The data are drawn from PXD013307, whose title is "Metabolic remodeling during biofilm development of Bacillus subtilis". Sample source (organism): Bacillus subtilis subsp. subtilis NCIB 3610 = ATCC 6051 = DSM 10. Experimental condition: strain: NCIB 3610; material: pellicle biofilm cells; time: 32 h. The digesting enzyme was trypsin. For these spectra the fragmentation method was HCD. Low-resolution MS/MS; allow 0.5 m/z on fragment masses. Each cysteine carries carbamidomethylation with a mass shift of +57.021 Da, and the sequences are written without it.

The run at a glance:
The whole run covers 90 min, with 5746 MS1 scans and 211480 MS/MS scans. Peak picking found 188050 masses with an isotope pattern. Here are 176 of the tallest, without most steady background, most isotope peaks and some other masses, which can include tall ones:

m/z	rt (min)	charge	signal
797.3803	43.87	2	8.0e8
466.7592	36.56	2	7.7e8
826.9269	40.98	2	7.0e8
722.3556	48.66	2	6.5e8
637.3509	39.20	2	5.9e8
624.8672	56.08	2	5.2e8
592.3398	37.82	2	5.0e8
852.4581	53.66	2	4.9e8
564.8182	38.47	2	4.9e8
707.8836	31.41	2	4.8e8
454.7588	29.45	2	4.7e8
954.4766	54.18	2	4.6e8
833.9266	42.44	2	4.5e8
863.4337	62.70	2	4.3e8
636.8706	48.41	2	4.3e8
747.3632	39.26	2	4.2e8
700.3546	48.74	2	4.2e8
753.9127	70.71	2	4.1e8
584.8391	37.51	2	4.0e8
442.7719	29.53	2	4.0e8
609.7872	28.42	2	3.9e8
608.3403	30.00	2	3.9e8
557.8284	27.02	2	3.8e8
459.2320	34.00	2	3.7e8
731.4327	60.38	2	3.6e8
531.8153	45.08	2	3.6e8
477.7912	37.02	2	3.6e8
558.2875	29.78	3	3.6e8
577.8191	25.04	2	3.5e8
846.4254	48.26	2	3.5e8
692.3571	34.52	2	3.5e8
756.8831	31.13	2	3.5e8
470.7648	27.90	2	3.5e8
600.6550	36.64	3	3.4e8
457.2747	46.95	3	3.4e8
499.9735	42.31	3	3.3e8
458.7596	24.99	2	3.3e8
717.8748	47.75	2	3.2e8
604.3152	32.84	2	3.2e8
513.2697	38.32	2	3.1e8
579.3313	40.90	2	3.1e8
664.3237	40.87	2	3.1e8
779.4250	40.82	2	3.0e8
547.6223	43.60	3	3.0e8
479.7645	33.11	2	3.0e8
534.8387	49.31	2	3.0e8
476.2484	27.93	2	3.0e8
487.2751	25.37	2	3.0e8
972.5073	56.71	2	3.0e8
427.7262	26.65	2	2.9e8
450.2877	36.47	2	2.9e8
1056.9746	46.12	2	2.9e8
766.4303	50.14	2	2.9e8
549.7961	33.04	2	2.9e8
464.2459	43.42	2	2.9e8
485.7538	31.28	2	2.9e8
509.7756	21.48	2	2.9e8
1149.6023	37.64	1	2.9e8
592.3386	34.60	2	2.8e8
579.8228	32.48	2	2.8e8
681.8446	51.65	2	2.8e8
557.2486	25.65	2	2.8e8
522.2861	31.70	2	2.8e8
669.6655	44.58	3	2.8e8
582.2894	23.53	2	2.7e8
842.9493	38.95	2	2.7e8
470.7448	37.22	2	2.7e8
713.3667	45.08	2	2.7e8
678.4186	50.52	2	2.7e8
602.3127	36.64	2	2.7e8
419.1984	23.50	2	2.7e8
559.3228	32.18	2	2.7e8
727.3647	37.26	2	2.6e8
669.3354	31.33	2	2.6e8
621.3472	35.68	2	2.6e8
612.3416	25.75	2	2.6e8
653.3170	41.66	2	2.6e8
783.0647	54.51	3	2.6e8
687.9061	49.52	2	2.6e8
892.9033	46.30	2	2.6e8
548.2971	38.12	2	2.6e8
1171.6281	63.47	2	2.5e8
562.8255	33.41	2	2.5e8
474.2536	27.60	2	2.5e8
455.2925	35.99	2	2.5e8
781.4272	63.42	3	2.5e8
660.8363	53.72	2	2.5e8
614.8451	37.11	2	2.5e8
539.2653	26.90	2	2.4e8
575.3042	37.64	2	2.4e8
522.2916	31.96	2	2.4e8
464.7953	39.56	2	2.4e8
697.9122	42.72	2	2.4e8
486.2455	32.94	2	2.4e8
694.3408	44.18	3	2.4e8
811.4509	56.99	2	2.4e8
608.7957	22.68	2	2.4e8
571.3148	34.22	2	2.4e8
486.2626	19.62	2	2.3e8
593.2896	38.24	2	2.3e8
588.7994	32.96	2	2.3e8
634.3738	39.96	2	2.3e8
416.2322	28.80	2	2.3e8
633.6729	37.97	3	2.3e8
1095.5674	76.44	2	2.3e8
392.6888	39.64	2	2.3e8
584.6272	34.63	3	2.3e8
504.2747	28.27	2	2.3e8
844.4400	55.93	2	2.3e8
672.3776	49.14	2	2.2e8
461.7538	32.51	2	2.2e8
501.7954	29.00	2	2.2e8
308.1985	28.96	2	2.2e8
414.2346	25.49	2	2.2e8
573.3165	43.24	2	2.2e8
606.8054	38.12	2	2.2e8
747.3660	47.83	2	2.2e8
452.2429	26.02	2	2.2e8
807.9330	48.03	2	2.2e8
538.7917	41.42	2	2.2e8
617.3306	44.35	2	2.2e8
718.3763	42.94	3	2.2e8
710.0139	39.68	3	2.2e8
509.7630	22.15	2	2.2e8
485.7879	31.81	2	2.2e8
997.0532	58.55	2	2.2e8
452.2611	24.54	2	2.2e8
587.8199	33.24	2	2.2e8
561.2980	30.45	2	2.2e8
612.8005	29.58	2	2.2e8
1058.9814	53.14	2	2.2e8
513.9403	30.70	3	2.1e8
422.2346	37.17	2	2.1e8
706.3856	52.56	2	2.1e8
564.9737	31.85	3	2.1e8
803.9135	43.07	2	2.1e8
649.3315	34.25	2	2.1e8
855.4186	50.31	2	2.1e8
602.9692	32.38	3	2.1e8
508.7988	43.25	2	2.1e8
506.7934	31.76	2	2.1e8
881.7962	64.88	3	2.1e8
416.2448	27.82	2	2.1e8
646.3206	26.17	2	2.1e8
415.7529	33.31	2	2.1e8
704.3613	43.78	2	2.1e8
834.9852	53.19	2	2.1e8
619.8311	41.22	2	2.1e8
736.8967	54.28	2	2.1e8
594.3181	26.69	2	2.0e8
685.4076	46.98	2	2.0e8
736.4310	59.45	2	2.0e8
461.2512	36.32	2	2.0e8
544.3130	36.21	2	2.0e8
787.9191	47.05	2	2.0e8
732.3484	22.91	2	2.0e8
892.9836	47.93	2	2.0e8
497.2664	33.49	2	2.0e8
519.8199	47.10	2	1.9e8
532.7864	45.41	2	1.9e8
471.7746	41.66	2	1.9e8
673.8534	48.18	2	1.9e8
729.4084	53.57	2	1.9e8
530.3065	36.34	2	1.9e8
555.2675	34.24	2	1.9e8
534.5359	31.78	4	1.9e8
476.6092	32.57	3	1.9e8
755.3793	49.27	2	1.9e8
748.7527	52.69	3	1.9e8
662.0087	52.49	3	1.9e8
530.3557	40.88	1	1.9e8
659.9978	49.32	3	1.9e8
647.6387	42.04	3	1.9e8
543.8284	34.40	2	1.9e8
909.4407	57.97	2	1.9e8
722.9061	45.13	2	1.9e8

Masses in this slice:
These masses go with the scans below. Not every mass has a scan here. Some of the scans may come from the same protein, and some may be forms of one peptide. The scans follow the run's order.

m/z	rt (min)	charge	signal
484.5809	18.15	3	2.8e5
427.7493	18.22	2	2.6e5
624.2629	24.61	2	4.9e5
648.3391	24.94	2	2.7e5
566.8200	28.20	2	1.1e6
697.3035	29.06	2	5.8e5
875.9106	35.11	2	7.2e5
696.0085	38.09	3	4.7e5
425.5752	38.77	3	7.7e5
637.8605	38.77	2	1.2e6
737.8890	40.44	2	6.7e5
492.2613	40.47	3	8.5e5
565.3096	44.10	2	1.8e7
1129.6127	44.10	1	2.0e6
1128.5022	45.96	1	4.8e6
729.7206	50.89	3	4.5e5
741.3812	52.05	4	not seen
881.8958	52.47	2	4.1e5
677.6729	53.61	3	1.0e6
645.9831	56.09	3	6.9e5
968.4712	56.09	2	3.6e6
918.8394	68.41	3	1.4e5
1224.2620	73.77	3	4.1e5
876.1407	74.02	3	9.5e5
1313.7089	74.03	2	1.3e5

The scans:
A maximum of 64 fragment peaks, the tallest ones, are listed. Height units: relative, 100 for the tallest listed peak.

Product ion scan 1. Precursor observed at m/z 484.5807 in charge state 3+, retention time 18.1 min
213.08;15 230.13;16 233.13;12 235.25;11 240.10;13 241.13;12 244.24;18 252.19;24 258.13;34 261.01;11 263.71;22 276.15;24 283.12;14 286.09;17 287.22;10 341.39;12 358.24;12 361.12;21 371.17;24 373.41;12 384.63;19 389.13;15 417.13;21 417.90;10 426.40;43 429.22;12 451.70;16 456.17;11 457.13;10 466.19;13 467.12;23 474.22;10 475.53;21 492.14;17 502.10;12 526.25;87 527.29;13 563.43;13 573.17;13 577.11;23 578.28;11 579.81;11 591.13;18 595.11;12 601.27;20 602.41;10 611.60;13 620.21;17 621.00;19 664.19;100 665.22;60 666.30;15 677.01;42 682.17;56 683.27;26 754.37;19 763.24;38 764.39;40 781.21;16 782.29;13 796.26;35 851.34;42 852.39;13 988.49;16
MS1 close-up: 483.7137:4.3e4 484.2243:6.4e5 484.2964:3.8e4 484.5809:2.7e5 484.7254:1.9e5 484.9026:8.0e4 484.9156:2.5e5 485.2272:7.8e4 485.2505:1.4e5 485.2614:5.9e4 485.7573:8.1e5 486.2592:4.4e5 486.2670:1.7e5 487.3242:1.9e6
Interpretation: VLNHHPYVSEEK (confident, 99%)
Protein: Catabolite control protein B (ccpB, P37517)
Peak assignments: y7 2+ = 426.40, y11 2+ = 677.01, y7 = 851.34, y2 = 276.15, b5 = 601.27, y6 = 754.37, y5 = 591.13, y4 = 492.14, y10 2+ = 620.21, y8 = 988.49, b2 = 213.08, y9 2+ = 563.43, y7 iso1 = 852.39, y4-H2O = 474.22, b5 iso1 = 602.41

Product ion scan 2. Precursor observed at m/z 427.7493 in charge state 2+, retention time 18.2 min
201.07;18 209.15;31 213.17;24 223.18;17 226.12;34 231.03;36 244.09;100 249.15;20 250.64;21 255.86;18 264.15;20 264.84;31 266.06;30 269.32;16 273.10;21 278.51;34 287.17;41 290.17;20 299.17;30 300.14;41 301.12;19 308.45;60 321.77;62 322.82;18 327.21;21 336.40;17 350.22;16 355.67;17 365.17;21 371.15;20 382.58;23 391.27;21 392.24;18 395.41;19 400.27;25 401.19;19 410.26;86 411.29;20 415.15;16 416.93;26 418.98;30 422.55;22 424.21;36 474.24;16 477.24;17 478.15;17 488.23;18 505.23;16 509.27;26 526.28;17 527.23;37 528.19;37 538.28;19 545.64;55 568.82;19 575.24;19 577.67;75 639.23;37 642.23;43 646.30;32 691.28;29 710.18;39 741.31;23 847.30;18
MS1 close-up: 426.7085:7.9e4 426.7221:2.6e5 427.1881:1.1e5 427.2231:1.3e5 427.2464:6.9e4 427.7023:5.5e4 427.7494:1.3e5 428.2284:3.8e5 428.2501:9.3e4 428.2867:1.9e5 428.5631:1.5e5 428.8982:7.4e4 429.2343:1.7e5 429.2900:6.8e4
Interpretation: LVHQVMK (confident, 98%)
Protein: Catabolite control protein B (ccpB, P37517)
Peak assignments: b5 = 577.67, y2 = 278.51, parent-H2O 2+ = 418.98

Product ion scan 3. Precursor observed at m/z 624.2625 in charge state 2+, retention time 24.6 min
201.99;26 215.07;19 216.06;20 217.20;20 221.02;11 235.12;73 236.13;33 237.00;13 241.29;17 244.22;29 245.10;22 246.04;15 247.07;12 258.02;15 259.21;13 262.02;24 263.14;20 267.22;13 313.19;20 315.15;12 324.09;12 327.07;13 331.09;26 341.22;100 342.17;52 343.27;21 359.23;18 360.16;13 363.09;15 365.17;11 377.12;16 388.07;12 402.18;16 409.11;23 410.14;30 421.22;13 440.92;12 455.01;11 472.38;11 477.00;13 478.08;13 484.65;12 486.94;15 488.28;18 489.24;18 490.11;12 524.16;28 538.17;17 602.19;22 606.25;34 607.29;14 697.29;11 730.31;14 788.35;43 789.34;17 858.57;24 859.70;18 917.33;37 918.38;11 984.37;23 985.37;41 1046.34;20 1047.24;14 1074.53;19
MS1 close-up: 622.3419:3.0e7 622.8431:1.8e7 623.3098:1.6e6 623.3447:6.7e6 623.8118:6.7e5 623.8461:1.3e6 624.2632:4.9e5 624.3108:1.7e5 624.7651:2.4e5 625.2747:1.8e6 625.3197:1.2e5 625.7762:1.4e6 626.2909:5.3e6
Interpretation: NSEEYTFSDR (confident, 99%)
Protein: Uncharacterized protein YebA (yebA, P94476)
Peak assignments: y6 = 788.35, y7 = 917.33, y4 = 524.16, b3 = 331.09, b2 = 201.99, y8 = 1046.34, y5 2+ or b3-H2O = 313.19, y6 iso1 = 789.34, y3 = 377.12, y8 iso1 = 1047.24, y7 iso1 = 918.38

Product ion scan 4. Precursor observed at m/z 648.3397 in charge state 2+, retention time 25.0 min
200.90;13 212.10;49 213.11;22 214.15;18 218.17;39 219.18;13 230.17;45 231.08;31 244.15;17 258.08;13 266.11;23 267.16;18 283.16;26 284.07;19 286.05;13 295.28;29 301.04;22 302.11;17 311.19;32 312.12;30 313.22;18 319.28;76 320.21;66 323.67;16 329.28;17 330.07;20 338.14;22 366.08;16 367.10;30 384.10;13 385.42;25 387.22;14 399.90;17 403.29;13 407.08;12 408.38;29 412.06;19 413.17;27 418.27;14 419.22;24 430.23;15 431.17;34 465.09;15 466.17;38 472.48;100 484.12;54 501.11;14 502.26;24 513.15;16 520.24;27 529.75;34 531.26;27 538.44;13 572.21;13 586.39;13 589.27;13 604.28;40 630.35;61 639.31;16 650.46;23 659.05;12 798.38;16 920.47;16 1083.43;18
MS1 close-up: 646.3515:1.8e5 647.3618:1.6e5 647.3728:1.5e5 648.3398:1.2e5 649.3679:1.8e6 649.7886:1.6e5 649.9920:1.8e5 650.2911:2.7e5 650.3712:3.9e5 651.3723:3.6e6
Interpretation: RGSETLRDYAK (fairly confident, 90%)
Protein: a variant or close relative of Uncharacterized protein YebA (yebA, P94476)
Peak assignments: y2 = 218.17, b5 = 531.26, b4-NH3 = 413.17, b3-H2O = 283.16, b3 = 301.04, b4-H2O = 412.06, b5-H2O = 513.15, parent-H2O 2+ = 639.31, b4 = 430.23

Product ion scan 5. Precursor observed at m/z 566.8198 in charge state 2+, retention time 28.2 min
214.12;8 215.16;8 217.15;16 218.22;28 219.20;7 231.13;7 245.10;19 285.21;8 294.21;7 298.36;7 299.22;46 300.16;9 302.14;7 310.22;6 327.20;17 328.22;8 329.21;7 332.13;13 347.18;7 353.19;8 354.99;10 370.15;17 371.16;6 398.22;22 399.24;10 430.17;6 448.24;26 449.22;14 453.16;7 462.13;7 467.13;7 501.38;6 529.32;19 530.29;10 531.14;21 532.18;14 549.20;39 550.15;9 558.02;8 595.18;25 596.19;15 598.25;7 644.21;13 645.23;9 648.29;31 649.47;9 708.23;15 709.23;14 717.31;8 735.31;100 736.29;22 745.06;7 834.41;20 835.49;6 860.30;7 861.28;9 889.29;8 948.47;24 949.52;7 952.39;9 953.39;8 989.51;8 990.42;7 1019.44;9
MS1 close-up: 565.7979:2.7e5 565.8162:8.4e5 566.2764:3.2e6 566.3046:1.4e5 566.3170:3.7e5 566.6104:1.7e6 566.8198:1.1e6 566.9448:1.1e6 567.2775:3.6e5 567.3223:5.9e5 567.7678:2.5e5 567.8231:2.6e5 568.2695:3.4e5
Interpretation: LANVSVSTVSR (confident, 99%)
Protein: Catabolite control protein B (ccpB, P37517)
Peak assignments: y7 = 735.31, b3 = 299.22, y5 = 549.20, y6 = 648.29, y9 = 948.47, b4 = 398.22, y7 iso1 = 736.29, y8 = 834.41, y2-NH3 = 245.10, a4 = 370.15, y5 iso1 = 550.15, y6 iso1 = 649.47, y10 = 1019.44, parent-H2O 2+ = 558.02, y7-H2O = 717.31, y9 iso1 = 949.52, b5-H2O = 467.13, y4 = 462.13, y8 iso1 = 835.49

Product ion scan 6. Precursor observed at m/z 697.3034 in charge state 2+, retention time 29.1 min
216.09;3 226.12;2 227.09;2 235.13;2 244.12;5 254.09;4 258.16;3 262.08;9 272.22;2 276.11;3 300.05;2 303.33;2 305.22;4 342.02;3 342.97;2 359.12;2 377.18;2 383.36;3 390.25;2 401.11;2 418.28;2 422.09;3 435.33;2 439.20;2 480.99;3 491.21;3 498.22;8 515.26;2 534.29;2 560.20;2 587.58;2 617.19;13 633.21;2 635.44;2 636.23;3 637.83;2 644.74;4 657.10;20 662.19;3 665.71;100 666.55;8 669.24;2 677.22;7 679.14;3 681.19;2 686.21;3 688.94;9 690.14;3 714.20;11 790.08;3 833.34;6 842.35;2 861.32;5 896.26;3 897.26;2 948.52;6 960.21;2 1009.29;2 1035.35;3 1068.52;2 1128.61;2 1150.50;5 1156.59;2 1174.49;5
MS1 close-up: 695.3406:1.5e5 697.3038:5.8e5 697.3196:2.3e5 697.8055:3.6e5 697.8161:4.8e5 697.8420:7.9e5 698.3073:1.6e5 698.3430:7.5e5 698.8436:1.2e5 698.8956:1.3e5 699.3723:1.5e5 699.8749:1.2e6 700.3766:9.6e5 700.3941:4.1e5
Interpretation: NEDSSALWNDSR (confident, 99%)
Protein: Uncharacterized protein YebA (yebA, P94476)
Peak assignments: y2 = 262.08, parent-NH3 2+ = 688.94, y5 = 677.22, y8 = 948.52, y10 = 1150.50, y7 = 861.32, a2 = 216.09, y9 = 1035.35, b3-NH3 = 342.02, y4 = 491.21, b2-NH3 = 227.09, y3 = 377.18

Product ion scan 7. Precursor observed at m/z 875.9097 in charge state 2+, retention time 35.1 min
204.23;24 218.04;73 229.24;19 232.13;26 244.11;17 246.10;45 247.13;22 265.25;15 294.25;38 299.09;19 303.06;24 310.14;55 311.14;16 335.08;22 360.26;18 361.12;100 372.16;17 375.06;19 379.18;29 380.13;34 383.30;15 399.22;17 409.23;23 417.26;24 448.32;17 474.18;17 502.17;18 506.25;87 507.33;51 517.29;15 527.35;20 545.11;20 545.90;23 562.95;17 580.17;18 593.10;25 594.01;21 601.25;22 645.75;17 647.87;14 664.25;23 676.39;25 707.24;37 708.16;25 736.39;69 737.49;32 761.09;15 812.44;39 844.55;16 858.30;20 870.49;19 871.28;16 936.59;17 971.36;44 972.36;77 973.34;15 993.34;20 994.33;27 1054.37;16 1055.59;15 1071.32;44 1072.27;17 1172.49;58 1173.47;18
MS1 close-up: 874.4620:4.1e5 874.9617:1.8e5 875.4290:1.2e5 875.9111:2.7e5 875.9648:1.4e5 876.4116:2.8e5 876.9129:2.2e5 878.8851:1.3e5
Interpretation: NMGNYTVTYNSPVYK (confident, 99%)
Protein: Uncharacterized protein YebA (yebA, P94476)
Peak assignments: y4 = 506.25, a2 = 218.04, y2 = 310.14, b2 = 246.10, y8 = 971.36, y6 = 707.24, y5 = 593.10, b4 = 417.26, b3 = 303.06, b6-NH3 = 664.25, y3 = 409.23, y7 = 870.49, b5 = 580.17, b4-H2O = 399.22

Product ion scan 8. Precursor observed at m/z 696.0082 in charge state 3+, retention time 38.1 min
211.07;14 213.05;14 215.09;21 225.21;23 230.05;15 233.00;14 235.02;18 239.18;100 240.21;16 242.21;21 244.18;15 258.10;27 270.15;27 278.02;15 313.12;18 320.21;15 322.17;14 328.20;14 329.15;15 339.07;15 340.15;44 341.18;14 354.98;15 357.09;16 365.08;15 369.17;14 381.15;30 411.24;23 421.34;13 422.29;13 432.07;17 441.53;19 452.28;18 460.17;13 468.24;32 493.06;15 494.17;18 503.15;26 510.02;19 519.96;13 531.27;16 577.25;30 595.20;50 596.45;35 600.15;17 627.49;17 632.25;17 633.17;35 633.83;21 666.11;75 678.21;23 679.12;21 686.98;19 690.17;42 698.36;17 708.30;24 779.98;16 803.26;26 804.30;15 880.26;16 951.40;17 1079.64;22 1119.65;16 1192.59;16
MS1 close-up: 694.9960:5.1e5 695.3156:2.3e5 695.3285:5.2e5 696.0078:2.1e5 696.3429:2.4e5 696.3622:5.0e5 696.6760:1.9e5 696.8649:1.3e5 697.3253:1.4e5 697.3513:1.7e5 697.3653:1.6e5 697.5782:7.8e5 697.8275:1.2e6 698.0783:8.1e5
Interpretation: THTVGVILPYSDHPCFDK (confident, 99%)
Protein: Catabolite control protein B (ccpB, P37517)
Peak assignments: b2 = 239.18, y5 = 666.11, b6 = 595.20, b3 = 340.15, y10 2+ = 633.17, y6 = 803.26, y8 2+ = 503.15, b7 = 708.30, b8 2+ or a4 = 411.24, y6 iso1 = 804.30, a2 = 211.07

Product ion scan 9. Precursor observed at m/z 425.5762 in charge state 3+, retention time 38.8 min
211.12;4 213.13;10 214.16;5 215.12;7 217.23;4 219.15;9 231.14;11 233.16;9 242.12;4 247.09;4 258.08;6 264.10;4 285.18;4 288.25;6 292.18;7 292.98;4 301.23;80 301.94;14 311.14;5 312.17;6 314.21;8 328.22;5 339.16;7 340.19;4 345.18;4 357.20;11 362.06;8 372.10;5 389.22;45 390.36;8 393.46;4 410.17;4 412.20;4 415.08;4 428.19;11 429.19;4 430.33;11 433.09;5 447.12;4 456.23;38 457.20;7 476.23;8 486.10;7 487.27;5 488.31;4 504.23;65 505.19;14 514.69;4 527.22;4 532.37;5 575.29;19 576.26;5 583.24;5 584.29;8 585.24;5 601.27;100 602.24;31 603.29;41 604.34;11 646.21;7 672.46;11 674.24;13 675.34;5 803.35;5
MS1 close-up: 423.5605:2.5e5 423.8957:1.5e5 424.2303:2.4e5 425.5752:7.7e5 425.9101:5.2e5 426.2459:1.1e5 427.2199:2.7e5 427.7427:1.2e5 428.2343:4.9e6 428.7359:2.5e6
Interpretation: KLDVFAPDTLR (confident, 99%)
Protein: Uncharacterized protease YoaZ (yoaZ, O34947)
Peak assignments: y5 = 601.27, y5 2+ = 301.23, y4 = 504.23, y3 = 389.22, b5 = 603.29, b4 = 456.23, y5 iso1 = 602.24, b5 2+ = 301.94, y4 iso1 = 505.19, b6 = 674.24, b5 iso1 = 604.34, a4 = 428.19, b3 = 357.20, y6 = 672.46, y5-NH3 = 584.29, y3 iso1 = 390.36, b4 iso1 = 457.20, b3-H2O = 339.16, y2 = 288.25, b6 iso1 = 675.34, b2 = 242.12, y7 2+ = 410.17

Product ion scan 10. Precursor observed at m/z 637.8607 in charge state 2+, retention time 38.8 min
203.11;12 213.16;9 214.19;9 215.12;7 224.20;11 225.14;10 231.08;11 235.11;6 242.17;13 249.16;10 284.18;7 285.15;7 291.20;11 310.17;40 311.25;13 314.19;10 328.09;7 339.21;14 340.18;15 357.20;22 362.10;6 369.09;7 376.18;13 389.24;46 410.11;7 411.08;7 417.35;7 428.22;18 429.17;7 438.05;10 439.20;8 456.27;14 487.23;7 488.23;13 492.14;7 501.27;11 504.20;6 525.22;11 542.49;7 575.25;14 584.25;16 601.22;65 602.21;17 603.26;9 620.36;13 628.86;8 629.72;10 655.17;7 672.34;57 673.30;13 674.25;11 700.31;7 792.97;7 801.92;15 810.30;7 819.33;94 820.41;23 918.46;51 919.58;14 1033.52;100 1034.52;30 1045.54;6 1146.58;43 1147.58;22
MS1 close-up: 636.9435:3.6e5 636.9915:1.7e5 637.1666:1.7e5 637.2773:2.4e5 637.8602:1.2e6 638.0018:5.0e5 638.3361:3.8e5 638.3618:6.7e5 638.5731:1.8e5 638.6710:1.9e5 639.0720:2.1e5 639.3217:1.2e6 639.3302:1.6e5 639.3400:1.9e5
Same neutral mass as scan 9, at another charge and at about the same time. The peaks in common include scan 9's b2, b3, b4, y3, y4, y5, y6 and y7 2+.
Interpretation: KLDVFAPDTLR (confident, 99%)
Protein: Uncharacterized protease YoaZ (yoaZ, O34947)
Peak assignments: y9 = 1033.52, y7 = 819.33, y5 = 601.22, y6 = 672.34, y8 = 918.46, y3 = 389.24, y10 = 1146.58, y9 iso1 = 1034.52, y7 iso1 = 820.41, b3 = 357.20, y10 iso1 = 1147.58, a4 = 428.22, y5 iso1 = 602.21, y5-NH3 = 584.25, b3-NH3 = 340.18, b3-H2O = 339.21, y8 iso1 = 919.58, b4 = 456.27, y6 iso1 = 673.30, b2 = 242.17, b2-H2O = 224.20, a2 = 214.19, parent-H2O 2+ = 628.86, y4-NH3 = 487.23, y7 2+ = 410.11, y4 = 504.20

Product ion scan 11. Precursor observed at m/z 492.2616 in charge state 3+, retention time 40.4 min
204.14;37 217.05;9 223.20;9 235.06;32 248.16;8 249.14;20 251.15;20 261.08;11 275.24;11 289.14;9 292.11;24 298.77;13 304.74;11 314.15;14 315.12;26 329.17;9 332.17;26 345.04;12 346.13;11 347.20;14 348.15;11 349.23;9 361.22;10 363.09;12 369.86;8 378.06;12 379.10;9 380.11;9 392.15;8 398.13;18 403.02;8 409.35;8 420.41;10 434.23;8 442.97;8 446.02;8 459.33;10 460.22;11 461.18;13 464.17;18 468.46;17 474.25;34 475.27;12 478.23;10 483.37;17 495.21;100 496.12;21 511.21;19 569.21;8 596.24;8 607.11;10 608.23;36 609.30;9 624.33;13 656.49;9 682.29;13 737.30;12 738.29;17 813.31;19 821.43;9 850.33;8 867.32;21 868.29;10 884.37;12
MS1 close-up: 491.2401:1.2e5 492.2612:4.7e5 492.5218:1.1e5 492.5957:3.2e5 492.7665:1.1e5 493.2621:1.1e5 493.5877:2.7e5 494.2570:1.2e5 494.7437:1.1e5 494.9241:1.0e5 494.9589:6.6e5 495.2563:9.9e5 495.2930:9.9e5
Interpretation: YPHLLNELYQGK (confident, 99%)
Protein: Immunity protein 70 of polymorphic toxin system (zpaN, S5DTL3)
Peak assignments: y4 = 495.21, y2 = 204.14, y5 = 608.23, y8-H2O 2+ or y8-NH3 2+ = 474.25, y3 = 332.17, y3-NH3 = 315.12, y4 iso1 = 496.12, b7 = 867.32, b4 = 511.21, b3 = 398.13, b6 = 738.29, y3-H2O = 314.15, b5 = 624.33, y6 = 737.30, b2 = 261.08, y5 2+ = 304.74, y4-NH3 = 478.23, b7 iso1 = 868.29, y5 iso1 = 609.30, y11 2+ = 656.49, a5 = 596.24, b7 2+ = 434.23, b6 2+ = 369.86, b7-NH3 = 850.33

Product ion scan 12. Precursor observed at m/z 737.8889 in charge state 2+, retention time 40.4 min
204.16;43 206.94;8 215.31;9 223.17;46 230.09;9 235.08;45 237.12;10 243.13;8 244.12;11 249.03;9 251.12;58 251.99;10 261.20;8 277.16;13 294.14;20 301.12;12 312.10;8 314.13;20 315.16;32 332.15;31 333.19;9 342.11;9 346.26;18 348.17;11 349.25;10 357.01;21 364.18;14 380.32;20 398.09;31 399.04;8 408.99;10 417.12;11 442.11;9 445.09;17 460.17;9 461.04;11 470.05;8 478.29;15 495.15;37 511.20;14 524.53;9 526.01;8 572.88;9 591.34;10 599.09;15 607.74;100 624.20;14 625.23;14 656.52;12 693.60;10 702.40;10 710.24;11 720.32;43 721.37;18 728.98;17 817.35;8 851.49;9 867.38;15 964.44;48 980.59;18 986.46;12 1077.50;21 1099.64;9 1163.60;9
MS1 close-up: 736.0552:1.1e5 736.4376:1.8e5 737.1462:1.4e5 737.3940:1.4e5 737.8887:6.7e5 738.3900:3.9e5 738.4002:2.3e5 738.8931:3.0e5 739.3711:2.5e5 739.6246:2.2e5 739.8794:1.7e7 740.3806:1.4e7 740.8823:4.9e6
The same neutral mass as scan 11, at another charge and at about the same time. Shared peaks include scan 11's b3, b4, b5, b7, y2, y3, y4 and y11 2+.
Interpretation: YPHLLNELYQGK (confident, 99%)
Protein: Immunity protein 70 of polymorphic toxin system (zpaN, S5DTL3)
Peak assignments: y10 2+ = 607.74, y8 = 964.44, y2 = 204.16, b6-H2O or y6-NH3 = 720.32, y4 = 495.15, y3-NH3 = 315.16, y3 = 332.15, b3 = 398.09, y9 = 1077.50, y3-H2O = 314.13, b8 = 980.59, parent-H2O 2+ = 728.98, b7 = 867.38, b4 = 511.20, b5 = 624.20, y11 2+ = 656.52, y7 = 851.49, b2-H2O = 243.13, b3 iso1 = 399.04, b2 = 261.20

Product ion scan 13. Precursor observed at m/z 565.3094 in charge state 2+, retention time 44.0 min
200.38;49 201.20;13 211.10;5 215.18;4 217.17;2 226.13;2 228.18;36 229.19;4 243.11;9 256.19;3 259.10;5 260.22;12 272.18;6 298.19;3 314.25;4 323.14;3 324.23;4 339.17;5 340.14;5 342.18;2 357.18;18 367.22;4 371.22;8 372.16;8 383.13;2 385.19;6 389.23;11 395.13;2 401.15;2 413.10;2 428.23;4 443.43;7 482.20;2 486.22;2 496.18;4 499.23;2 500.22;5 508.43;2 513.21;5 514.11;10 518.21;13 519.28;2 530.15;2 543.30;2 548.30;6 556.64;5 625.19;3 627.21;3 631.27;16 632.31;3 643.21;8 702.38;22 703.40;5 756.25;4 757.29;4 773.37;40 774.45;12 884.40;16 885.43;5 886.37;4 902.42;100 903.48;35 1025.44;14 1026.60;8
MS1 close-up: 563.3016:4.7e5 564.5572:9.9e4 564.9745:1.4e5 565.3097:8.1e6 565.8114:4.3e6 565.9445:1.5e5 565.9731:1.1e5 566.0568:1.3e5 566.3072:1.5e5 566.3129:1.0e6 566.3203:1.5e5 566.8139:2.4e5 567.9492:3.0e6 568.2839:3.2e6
Interpretation: NIEAALEELK (confident, 99%)
Protein: Immunity protein 70 of polymorphic toxin system (zpaN, S5DTL3)
Peak assignments: y8 = 902.42, y7 = 773.37, b2 = 228.18, y8 iso1 = 903.48, y6 = 702.38, b3 = 357.18, y8-H2O = 884.40, y5 = 631.27, y4 = 518.21, y2 = 260.22, y7 iso1 = 774.45, y3 = 389.23, y2-NH3 = 243.11, y3-H2O = 371.22, y6 iso1 = 703.40, b2-NH3 = 211.10, b3-NH3 = 340.14, b3-H2O = 339.17, y4-H2O = 500.22, b4 = 428.23, y5 iso1 = 632.31, y4 iso1 = 519.28, b5 = 499.23, b5-NH3 = 482.20

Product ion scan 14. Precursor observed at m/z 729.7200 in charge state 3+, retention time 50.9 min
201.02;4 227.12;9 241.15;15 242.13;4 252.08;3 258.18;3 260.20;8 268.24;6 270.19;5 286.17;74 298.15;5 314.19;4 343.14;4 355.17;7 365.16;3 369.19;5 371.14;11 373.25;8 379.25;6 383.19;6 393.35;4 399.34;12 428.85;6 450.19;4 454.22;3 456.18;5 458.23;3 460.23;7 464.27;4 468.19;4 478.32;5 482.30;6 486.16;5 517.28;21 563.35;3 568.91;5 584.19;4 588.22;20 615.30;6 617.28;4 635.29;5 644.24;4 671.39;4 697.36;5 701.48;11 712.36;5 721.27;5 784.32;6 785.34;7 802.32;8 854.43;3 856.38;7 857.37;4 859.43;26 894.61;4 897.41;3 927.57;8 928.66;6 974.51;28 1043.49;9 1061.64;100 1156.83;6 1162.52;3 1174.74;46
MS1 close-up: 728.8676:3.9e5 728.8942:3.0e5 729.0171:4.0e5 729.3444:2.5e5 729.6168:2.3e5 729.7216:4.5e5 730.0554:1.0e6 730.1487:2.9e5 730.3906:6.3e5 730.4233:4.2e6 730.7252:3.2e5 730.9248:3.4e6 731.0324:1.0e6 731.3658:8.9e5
Interpretation: VPTAIYANSDEVAAGIHLFAK (fairly confident, 90%)
Protein: Catabolite control protein B (ccpB, P37517)
Peak assignments: y9 = 927.57, y7 = 785.34, y4-H2O = 460.23, y8 = 856.38, b5 = 482.30, y9 iso1 = 928.66, y5 = 615.30, a3 = 270.19, b4 = 369.19, y4 = 478.32, b3 = 298.15, y8 iso1 = 857.37, y3 = 365.16

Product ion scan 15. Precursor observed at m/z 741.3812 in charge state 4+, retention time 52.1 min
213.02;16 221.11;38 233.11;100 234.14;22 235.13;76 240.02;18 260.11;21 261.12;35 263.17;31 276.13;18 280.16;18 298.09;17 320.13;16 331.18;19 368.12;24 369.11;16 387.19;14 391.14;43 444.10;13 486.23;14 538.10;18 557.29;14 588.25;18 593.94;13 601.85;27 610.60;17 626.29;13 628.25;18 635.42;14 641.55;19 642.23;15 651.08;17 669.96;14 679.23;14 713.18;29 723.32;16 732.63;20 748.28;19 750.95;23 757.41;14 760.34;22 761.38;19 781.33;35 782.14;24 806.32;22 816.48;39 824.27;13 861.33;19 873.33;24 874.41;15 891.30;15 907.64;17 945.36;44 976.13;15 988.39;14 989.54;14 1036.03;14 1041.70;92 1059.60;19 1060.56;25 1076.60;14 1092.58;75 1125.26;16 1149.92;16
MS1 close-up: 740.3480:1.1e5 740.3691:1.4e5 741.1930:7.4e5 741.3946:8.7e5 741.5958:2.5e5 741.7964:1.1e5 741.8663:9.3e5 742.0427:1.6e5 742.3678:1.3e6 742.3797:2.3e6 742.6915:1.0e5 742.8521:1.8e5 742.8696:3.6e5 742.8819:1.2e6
Interpretation: unassigned

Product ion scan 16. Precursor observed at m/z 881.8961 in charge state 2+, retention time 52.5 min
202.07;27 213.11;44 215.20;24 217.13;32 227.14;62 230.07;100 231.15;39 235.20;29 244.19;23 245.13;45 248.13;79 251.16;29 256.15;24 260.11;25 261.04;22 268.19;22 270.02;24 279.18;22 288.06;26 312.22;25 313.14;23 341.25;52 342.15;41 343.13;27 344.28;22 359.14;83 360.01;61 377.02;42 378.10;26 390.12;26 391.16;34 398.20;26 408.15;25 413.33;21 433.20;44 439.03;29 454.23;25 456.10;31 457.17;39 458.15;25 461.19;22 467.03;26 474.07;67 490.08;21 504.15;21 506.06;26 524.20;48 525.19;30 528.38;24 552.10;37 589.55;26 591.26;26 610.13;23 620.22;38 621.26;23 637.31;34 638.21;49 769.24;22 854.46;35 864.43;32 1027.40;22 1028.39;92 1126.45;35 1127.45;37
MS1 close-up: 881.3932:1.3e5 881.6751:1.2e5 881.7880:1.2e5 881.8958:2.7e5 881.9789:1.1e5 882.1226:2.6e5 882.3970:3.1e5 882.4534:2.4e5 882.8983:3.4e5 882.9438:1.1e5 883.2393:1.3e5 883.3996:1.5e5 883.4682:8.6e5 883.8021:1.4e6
Interpretation: NDEDYVDQFLFETK (confident, 99%)
Protein: Uncharacterized protein YebA (yebA, P94476)
Peak assignments: b2 = 230.07, b3 = 359.14, y2 = 248.13, b4 = 474.07, y4 = 524.20, y3 = 377.02, y7 2+ or b4-NH3 = 457.17, y9 = 1126.45, y5 = 637.31, b4-H2O = 456.10, a2 = 202.07, y8 = 1027.40

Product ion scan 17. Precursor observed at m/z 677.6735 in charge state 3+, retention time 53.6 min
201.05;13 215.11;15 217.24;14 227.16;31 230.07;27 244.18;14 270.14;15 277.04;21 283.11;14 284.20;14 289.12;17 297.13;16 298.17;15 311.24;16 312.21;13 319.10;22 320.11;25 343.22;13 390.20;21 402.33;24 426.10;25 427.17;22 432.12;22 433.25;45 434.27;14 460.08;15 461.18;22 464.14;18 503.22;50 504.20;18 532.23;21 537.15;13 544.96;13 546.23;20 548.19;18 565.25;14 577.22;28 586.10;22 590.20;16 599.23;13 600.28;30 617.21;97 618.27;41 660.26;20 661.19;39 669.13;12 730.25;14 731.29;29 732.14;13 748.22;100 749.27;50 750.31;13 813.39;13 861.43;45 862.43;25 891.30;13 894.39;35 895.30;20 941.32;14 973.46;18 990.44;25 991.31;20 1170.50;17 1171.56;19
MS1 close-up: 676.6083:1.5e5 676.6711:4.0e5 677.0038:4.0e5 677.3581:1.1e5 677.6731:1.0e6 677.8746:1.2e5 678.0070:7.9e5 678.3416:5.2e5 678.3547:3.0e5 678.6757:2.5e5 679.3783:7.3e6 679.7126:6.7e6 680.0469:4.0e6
Interpretation: TQKPEYFFELMNTINR (confident, 99%)
Protein: Uncharacterized protease YoaZ (yoaZ, O34947)
Peak assignments: y6 = 748.22, y5 = 617.21, y6 iso1 = 749.27, y4 = 503.22, y7 = 861.43, y5 iso1 = 618.27, b7 = 894.39, y5-NH3 = 600.28, y6-NH3 = 731.29, b2 = 230.07, y8 = 990.44, y7 iso1 = 862.43, y3 = 402.33, y8 iso1 = 991.31, b7 iso1 = 895.30, y8-NH3 = 973.46, y4 iso1 = 504.20, y2 = 289.12, b9 = 1170.50, b6-NH3 or y6-H2O = 730.25, y6-NH3 iso1 = 732.14, y5-H2O = 599.23

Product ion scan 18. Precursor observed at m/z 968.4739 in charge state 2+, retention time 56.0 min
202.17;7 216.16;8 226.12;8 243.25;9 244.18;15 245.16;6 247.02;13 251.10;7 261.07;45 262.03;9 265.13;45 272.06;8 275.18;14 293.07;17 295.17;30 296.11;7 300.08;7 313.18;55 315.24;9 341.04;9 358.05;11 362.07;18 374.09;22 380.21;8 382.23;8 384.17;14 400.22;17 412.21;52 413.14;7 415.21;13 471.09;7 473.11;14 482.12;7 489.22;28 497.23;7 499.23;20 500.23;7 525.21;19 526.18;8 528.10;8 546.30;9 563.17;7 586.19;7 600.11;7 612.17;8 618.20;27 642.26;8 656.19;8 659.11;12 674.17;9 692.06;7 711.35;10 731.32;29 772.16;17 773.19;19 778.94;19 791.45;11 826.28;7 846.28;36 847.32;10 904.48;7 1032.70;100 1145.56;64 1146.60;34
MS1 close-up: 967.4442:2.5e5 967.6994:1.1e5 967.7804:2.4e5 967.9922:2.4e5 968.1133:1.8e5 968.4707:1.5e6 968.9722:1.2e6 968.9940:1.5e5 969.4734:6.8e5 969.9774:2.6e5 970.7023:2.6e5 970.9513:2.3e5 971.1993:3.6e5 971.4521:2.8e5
Interpretation: EYSPSQVIWDIEDINK (confident, 99%)
Protein: Immunity protein 70 of polymorphic toxin system (zpaN, S5DTL3)
Peak assignments: y9 = 1145.56, a2 = 265.13, y2 = 261.07, y7 = 846.28, y9 iso1 = 1146.60, y6 = 731.32, y4 = 489.22, y5 = 618.20, y3 = 374.09, b7-H2O = 773.19, y13 2+ = 778.94, b3-H2O = 362.07, b2 = 293.07, b2-H2O = 275.18, y7 iso1 = 847.32, b6-H2O = 674.17, b5-H2O = 546.30, b3 = 380.21, y4-H2O = 471.09

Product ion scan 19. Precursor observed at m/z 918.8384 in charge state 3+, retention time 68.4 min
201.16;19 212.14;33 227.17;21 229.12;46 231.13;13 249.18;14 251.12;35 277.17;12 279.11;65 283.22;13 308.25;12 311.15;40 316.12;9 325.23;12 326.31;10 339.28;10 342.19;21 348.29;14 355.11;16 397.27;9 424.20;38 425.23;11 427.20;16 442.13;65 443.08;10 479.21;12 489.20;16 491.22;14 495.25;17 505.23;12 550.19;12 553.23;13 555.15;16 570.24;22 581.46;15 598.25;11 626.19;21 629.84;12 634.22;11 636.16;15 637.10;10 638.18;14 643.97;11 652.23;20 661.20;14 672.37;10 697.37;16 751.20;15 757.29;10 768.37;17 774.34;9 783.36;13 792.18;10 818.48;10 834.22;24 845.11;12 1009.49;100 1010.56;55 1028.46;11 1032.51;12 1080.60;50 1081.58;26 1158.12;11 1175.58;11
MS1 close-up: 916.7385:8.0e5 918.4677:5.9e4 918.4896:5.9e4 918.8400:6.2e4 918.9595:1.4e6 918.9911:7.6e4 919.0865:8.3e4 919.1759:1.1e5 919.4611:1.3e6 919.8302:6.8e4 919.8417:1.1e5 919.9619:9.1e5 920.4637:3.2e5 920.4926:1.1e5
Interpretation: GPAVSDENLVTASGIAPLEFAVEVLKK (tentative, 60%); else something else (tentative, 40%)
Protein: Uncharacterized protease YoaZ (yoaZ, O34947), if the peptide is right
Peak assignments: y6-H2O or b15-H2O 2+ = 697.37, b7-H2O = 638.18, b4 = 325.23, y10 = 1175.58

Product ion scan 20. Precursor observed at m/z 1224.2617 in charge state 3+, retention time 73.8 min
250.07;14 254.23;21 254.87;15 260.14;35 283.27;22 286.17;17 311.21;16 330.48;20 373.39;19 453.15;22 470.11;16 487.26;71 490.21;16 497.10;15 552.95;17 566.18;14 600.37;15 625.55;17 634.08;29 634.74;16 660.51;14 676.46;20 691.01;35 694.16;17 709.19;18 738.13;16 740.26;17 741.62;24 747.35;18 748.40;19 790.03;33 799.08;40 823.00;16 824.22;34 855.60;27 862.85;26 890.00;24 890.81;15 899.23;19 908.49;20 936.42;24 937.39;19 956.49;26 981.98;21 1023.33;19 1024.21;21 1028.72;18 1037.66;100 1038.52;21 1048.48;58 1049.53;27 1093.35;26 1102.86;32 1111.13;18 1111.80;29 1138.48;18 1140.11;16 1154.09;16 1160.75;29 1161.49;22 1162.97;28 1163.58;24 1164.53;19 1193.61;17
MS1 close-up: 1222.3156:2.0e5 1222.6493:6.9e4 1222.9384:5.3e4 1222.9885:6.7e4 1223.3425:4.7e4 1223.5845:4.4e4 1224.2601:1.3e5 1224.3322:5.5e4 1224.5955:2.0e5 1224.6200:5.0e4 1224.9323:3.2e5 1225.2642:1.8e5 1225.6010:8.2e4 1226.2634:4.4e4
Interpretation: RPPWGDNISDEITDLSNYFVTSDGEDFINLLK (confident, 99%)
Protein: Immunity protein 70 of polymorphic toxin system (zpaN, S5DTL3)
Peak assignments: b18 2+ = 1037.66, y4 = 487.26, y9 = 1048.48, b14 2+ = 799.08, b12 2+ = 691.01, y2 = 260.14, b20 2+ = 1160.75, b15 2+ = 855.60, y9 iso1 = 1049.53, b8 = 936.42, y10 = 1163.58, b16-H2O 2+ = 890.00, b2 = 254.23, y17 2+ = 981.98, y12 2+ = 676.46, b16 2+ = 899.23, y10 iso1 = 1164.53, y6 = 747.35, b10 = 1138.48, b19 2+ = 1111.13, y5 = 600.37

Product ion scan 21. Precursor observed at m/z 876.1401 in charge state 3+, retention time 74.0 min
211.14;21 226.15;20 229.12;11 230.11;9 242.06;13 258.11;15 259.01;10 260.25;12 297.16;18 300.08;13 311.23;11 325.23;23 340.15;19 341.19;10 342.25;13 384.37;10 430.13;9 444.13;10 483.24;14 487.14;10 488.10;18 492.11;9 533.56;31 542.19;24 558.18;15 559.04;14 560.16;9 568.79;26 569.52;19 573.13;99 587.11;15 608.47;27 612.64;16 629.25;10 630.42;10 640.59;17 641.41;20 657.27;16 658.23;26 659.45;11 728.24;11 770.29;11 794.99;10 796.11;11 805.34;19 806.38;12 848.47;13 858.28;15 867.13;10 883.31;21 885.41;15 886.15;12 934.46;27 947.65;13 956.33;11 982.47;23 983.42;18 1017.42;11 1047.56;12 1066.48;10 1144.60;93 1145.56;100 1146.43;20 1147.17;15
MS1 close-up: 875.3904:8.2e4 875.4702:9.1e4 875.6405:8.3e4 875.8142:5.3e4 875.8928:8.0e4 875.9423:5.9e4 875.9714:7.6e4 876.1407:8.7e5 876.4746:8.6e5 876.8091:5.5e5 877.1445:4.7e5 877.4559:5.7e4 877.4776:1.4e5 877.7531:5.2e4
Interpretation: GPAVSDENLVTASGIAPLEFAVEVLK (confident, 99%)
Protein: Uncharacterized protease YoaZ (yoaZ, O34947)
Peak assignments: y10 2+ = 573.13, y10 = 1144.60, y11 2+ = 608.47, y8 = 934.46, y6 = 658.23, b4 = 325.23, b10 = 982.47, b9 = 883.31, b3 = 226.15, y7 = 805.34, b10 iso1 = 983.42, y4 = 488.10, y2 = 260.25, y7 iso1 = 806.38, y9 = 1047.56, b8 = 770.29, b11-NH3 = 1066.48

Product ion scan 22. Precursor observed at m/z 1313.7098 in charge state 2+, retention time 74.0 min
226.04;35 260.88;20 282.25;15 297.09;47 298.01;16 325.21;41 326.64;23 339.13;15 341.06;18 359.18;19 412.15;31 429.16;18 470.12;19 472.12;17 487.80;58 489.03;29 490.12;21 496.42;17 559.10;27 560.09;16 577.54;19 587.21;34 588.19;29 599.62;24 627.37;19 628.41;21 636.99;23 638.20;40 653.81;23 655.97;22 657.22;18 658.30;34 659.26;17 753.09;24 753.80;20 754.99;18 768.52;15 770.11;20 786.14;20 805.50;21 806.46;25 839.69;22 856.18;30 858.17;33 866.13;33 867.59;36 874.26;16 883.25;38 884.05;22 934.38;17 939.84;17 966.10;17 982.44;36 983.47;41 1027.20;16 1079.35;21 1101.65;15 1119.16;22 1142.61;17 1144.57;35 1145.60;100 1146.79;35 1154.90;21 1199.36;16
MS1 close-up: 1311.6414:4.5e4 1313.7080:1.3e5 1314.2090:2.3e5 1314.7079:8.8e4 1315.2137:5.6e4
The same neutral mass as scan 21, at another charge and at about the same time. The peaks in common include scan 21's b4, b8, b9, b10, y6, y7, y8 and y10.
Interpretation: GPAVSDENLVTASGIAPLEFAVEVLK (confident, 99%)
Protein: Uncharacterized protease YoaZ (yoaZ, O34947)
Peak assignments: a4 = 297.09, b4 = 325.21, b7-H2O = 638.20, b9 = 883.25, b10 = 982.44, b3 = 226.04, y10 = 1144.57, y6 = 658.30, y5 = 587.21, b5 = 412.15, b9 iso1 = 884.05, y7 = 805.50, b8 = 770.11, y3 = 359.18, y6 iso1 = 659.26, y8 = 934.38

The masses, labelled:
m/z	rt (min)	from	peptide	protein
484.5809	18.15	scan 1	VLNHHPYVSEEK	ccpB
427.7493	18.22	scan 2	LVHQVMK	ccpB
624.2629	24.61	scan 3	NSEEYTFSDR	yebA
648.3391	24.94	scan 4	RGSETLRDYAK	a variant or close relative of yebA
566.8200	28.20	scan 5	LANVSVSTVSR	ccpB
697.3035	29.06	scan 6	NEDSSALWNDSR	yebA
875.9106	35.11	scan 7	NMGNYTVTYNSPVYK	yebA
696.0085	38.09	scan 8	THTVGVILPYSDHPCFDK	ccpB
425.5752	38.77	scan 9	KLDVFAPDTLR	yoaZ
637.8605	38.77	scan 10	KLDVFAPDTLR	yoaZ
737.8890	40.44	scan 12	YPHLLNELYQGK	zpaN
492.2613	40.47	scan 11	YPHLLNELYQGK	zpaN
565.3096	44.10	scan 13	NIEAALEELK	zpaN
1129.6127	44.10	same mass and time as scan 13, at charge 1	NIEAALEELK	zpaN
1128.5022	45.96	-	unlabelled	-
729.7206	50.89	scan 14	VPTAIYANSDEVAAGIHLFAK	ccpB
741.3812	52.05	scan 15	unlabelled	-
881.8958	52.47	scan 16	NDEDYVDQFLFETK	yebA
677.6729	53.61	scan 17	TQKPEYFFELMNTINR	yoaZ
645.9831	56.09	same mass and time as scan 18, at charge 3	EYSPSQVIWDIEDINK	zpaN
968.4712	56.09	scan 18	EYSPSQVIWDIEDINK	zpaN
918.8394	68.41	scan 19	GPAVSDENLVTASGIAPLEFAVEVLKK (uncertain)	yoaZ, if the peptide is right
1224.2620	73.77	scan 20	RPPWGDNISDEITDLSNYFVTSDGEDFINLLK	zpaN
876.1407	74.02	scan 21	GPAVSDENLVTASGIAPLEFAVEVLK	yoaZ
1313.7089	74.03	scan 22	GPAVSDENLVTASGIAPLEFAVEVLK	yoaZ

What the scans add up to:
- Scans 1, 2, 5, 8 and 14: 5 peptides of Catabolite control protein B (ccpB, P37517). These scans cover residues 10-32, 35-41, 59-76 and 233-253 of its 311 residues.
- Scans 3, 4, 6, 7 and 16: 5 peptides of Uncharacterized protein YebA (yebA, P94476) or of its close relatives.
- Scans 9, 10, 17, 21 and 22: 3 peptides of Uncharacterized protease YoaZ (yoaZ, O34947). These scans cover residues 151-187 and 195-210 of its 210 residues. Scan 19 may belong here too.
- Scans 11, 12, 13, 18 and 20: 4 peptides of Immunity protein 70 of polymorphic toxin system (zpaN, S5DTL3). These scans cover residues 40-51, 56-65 and 73-120 of its 138 residues.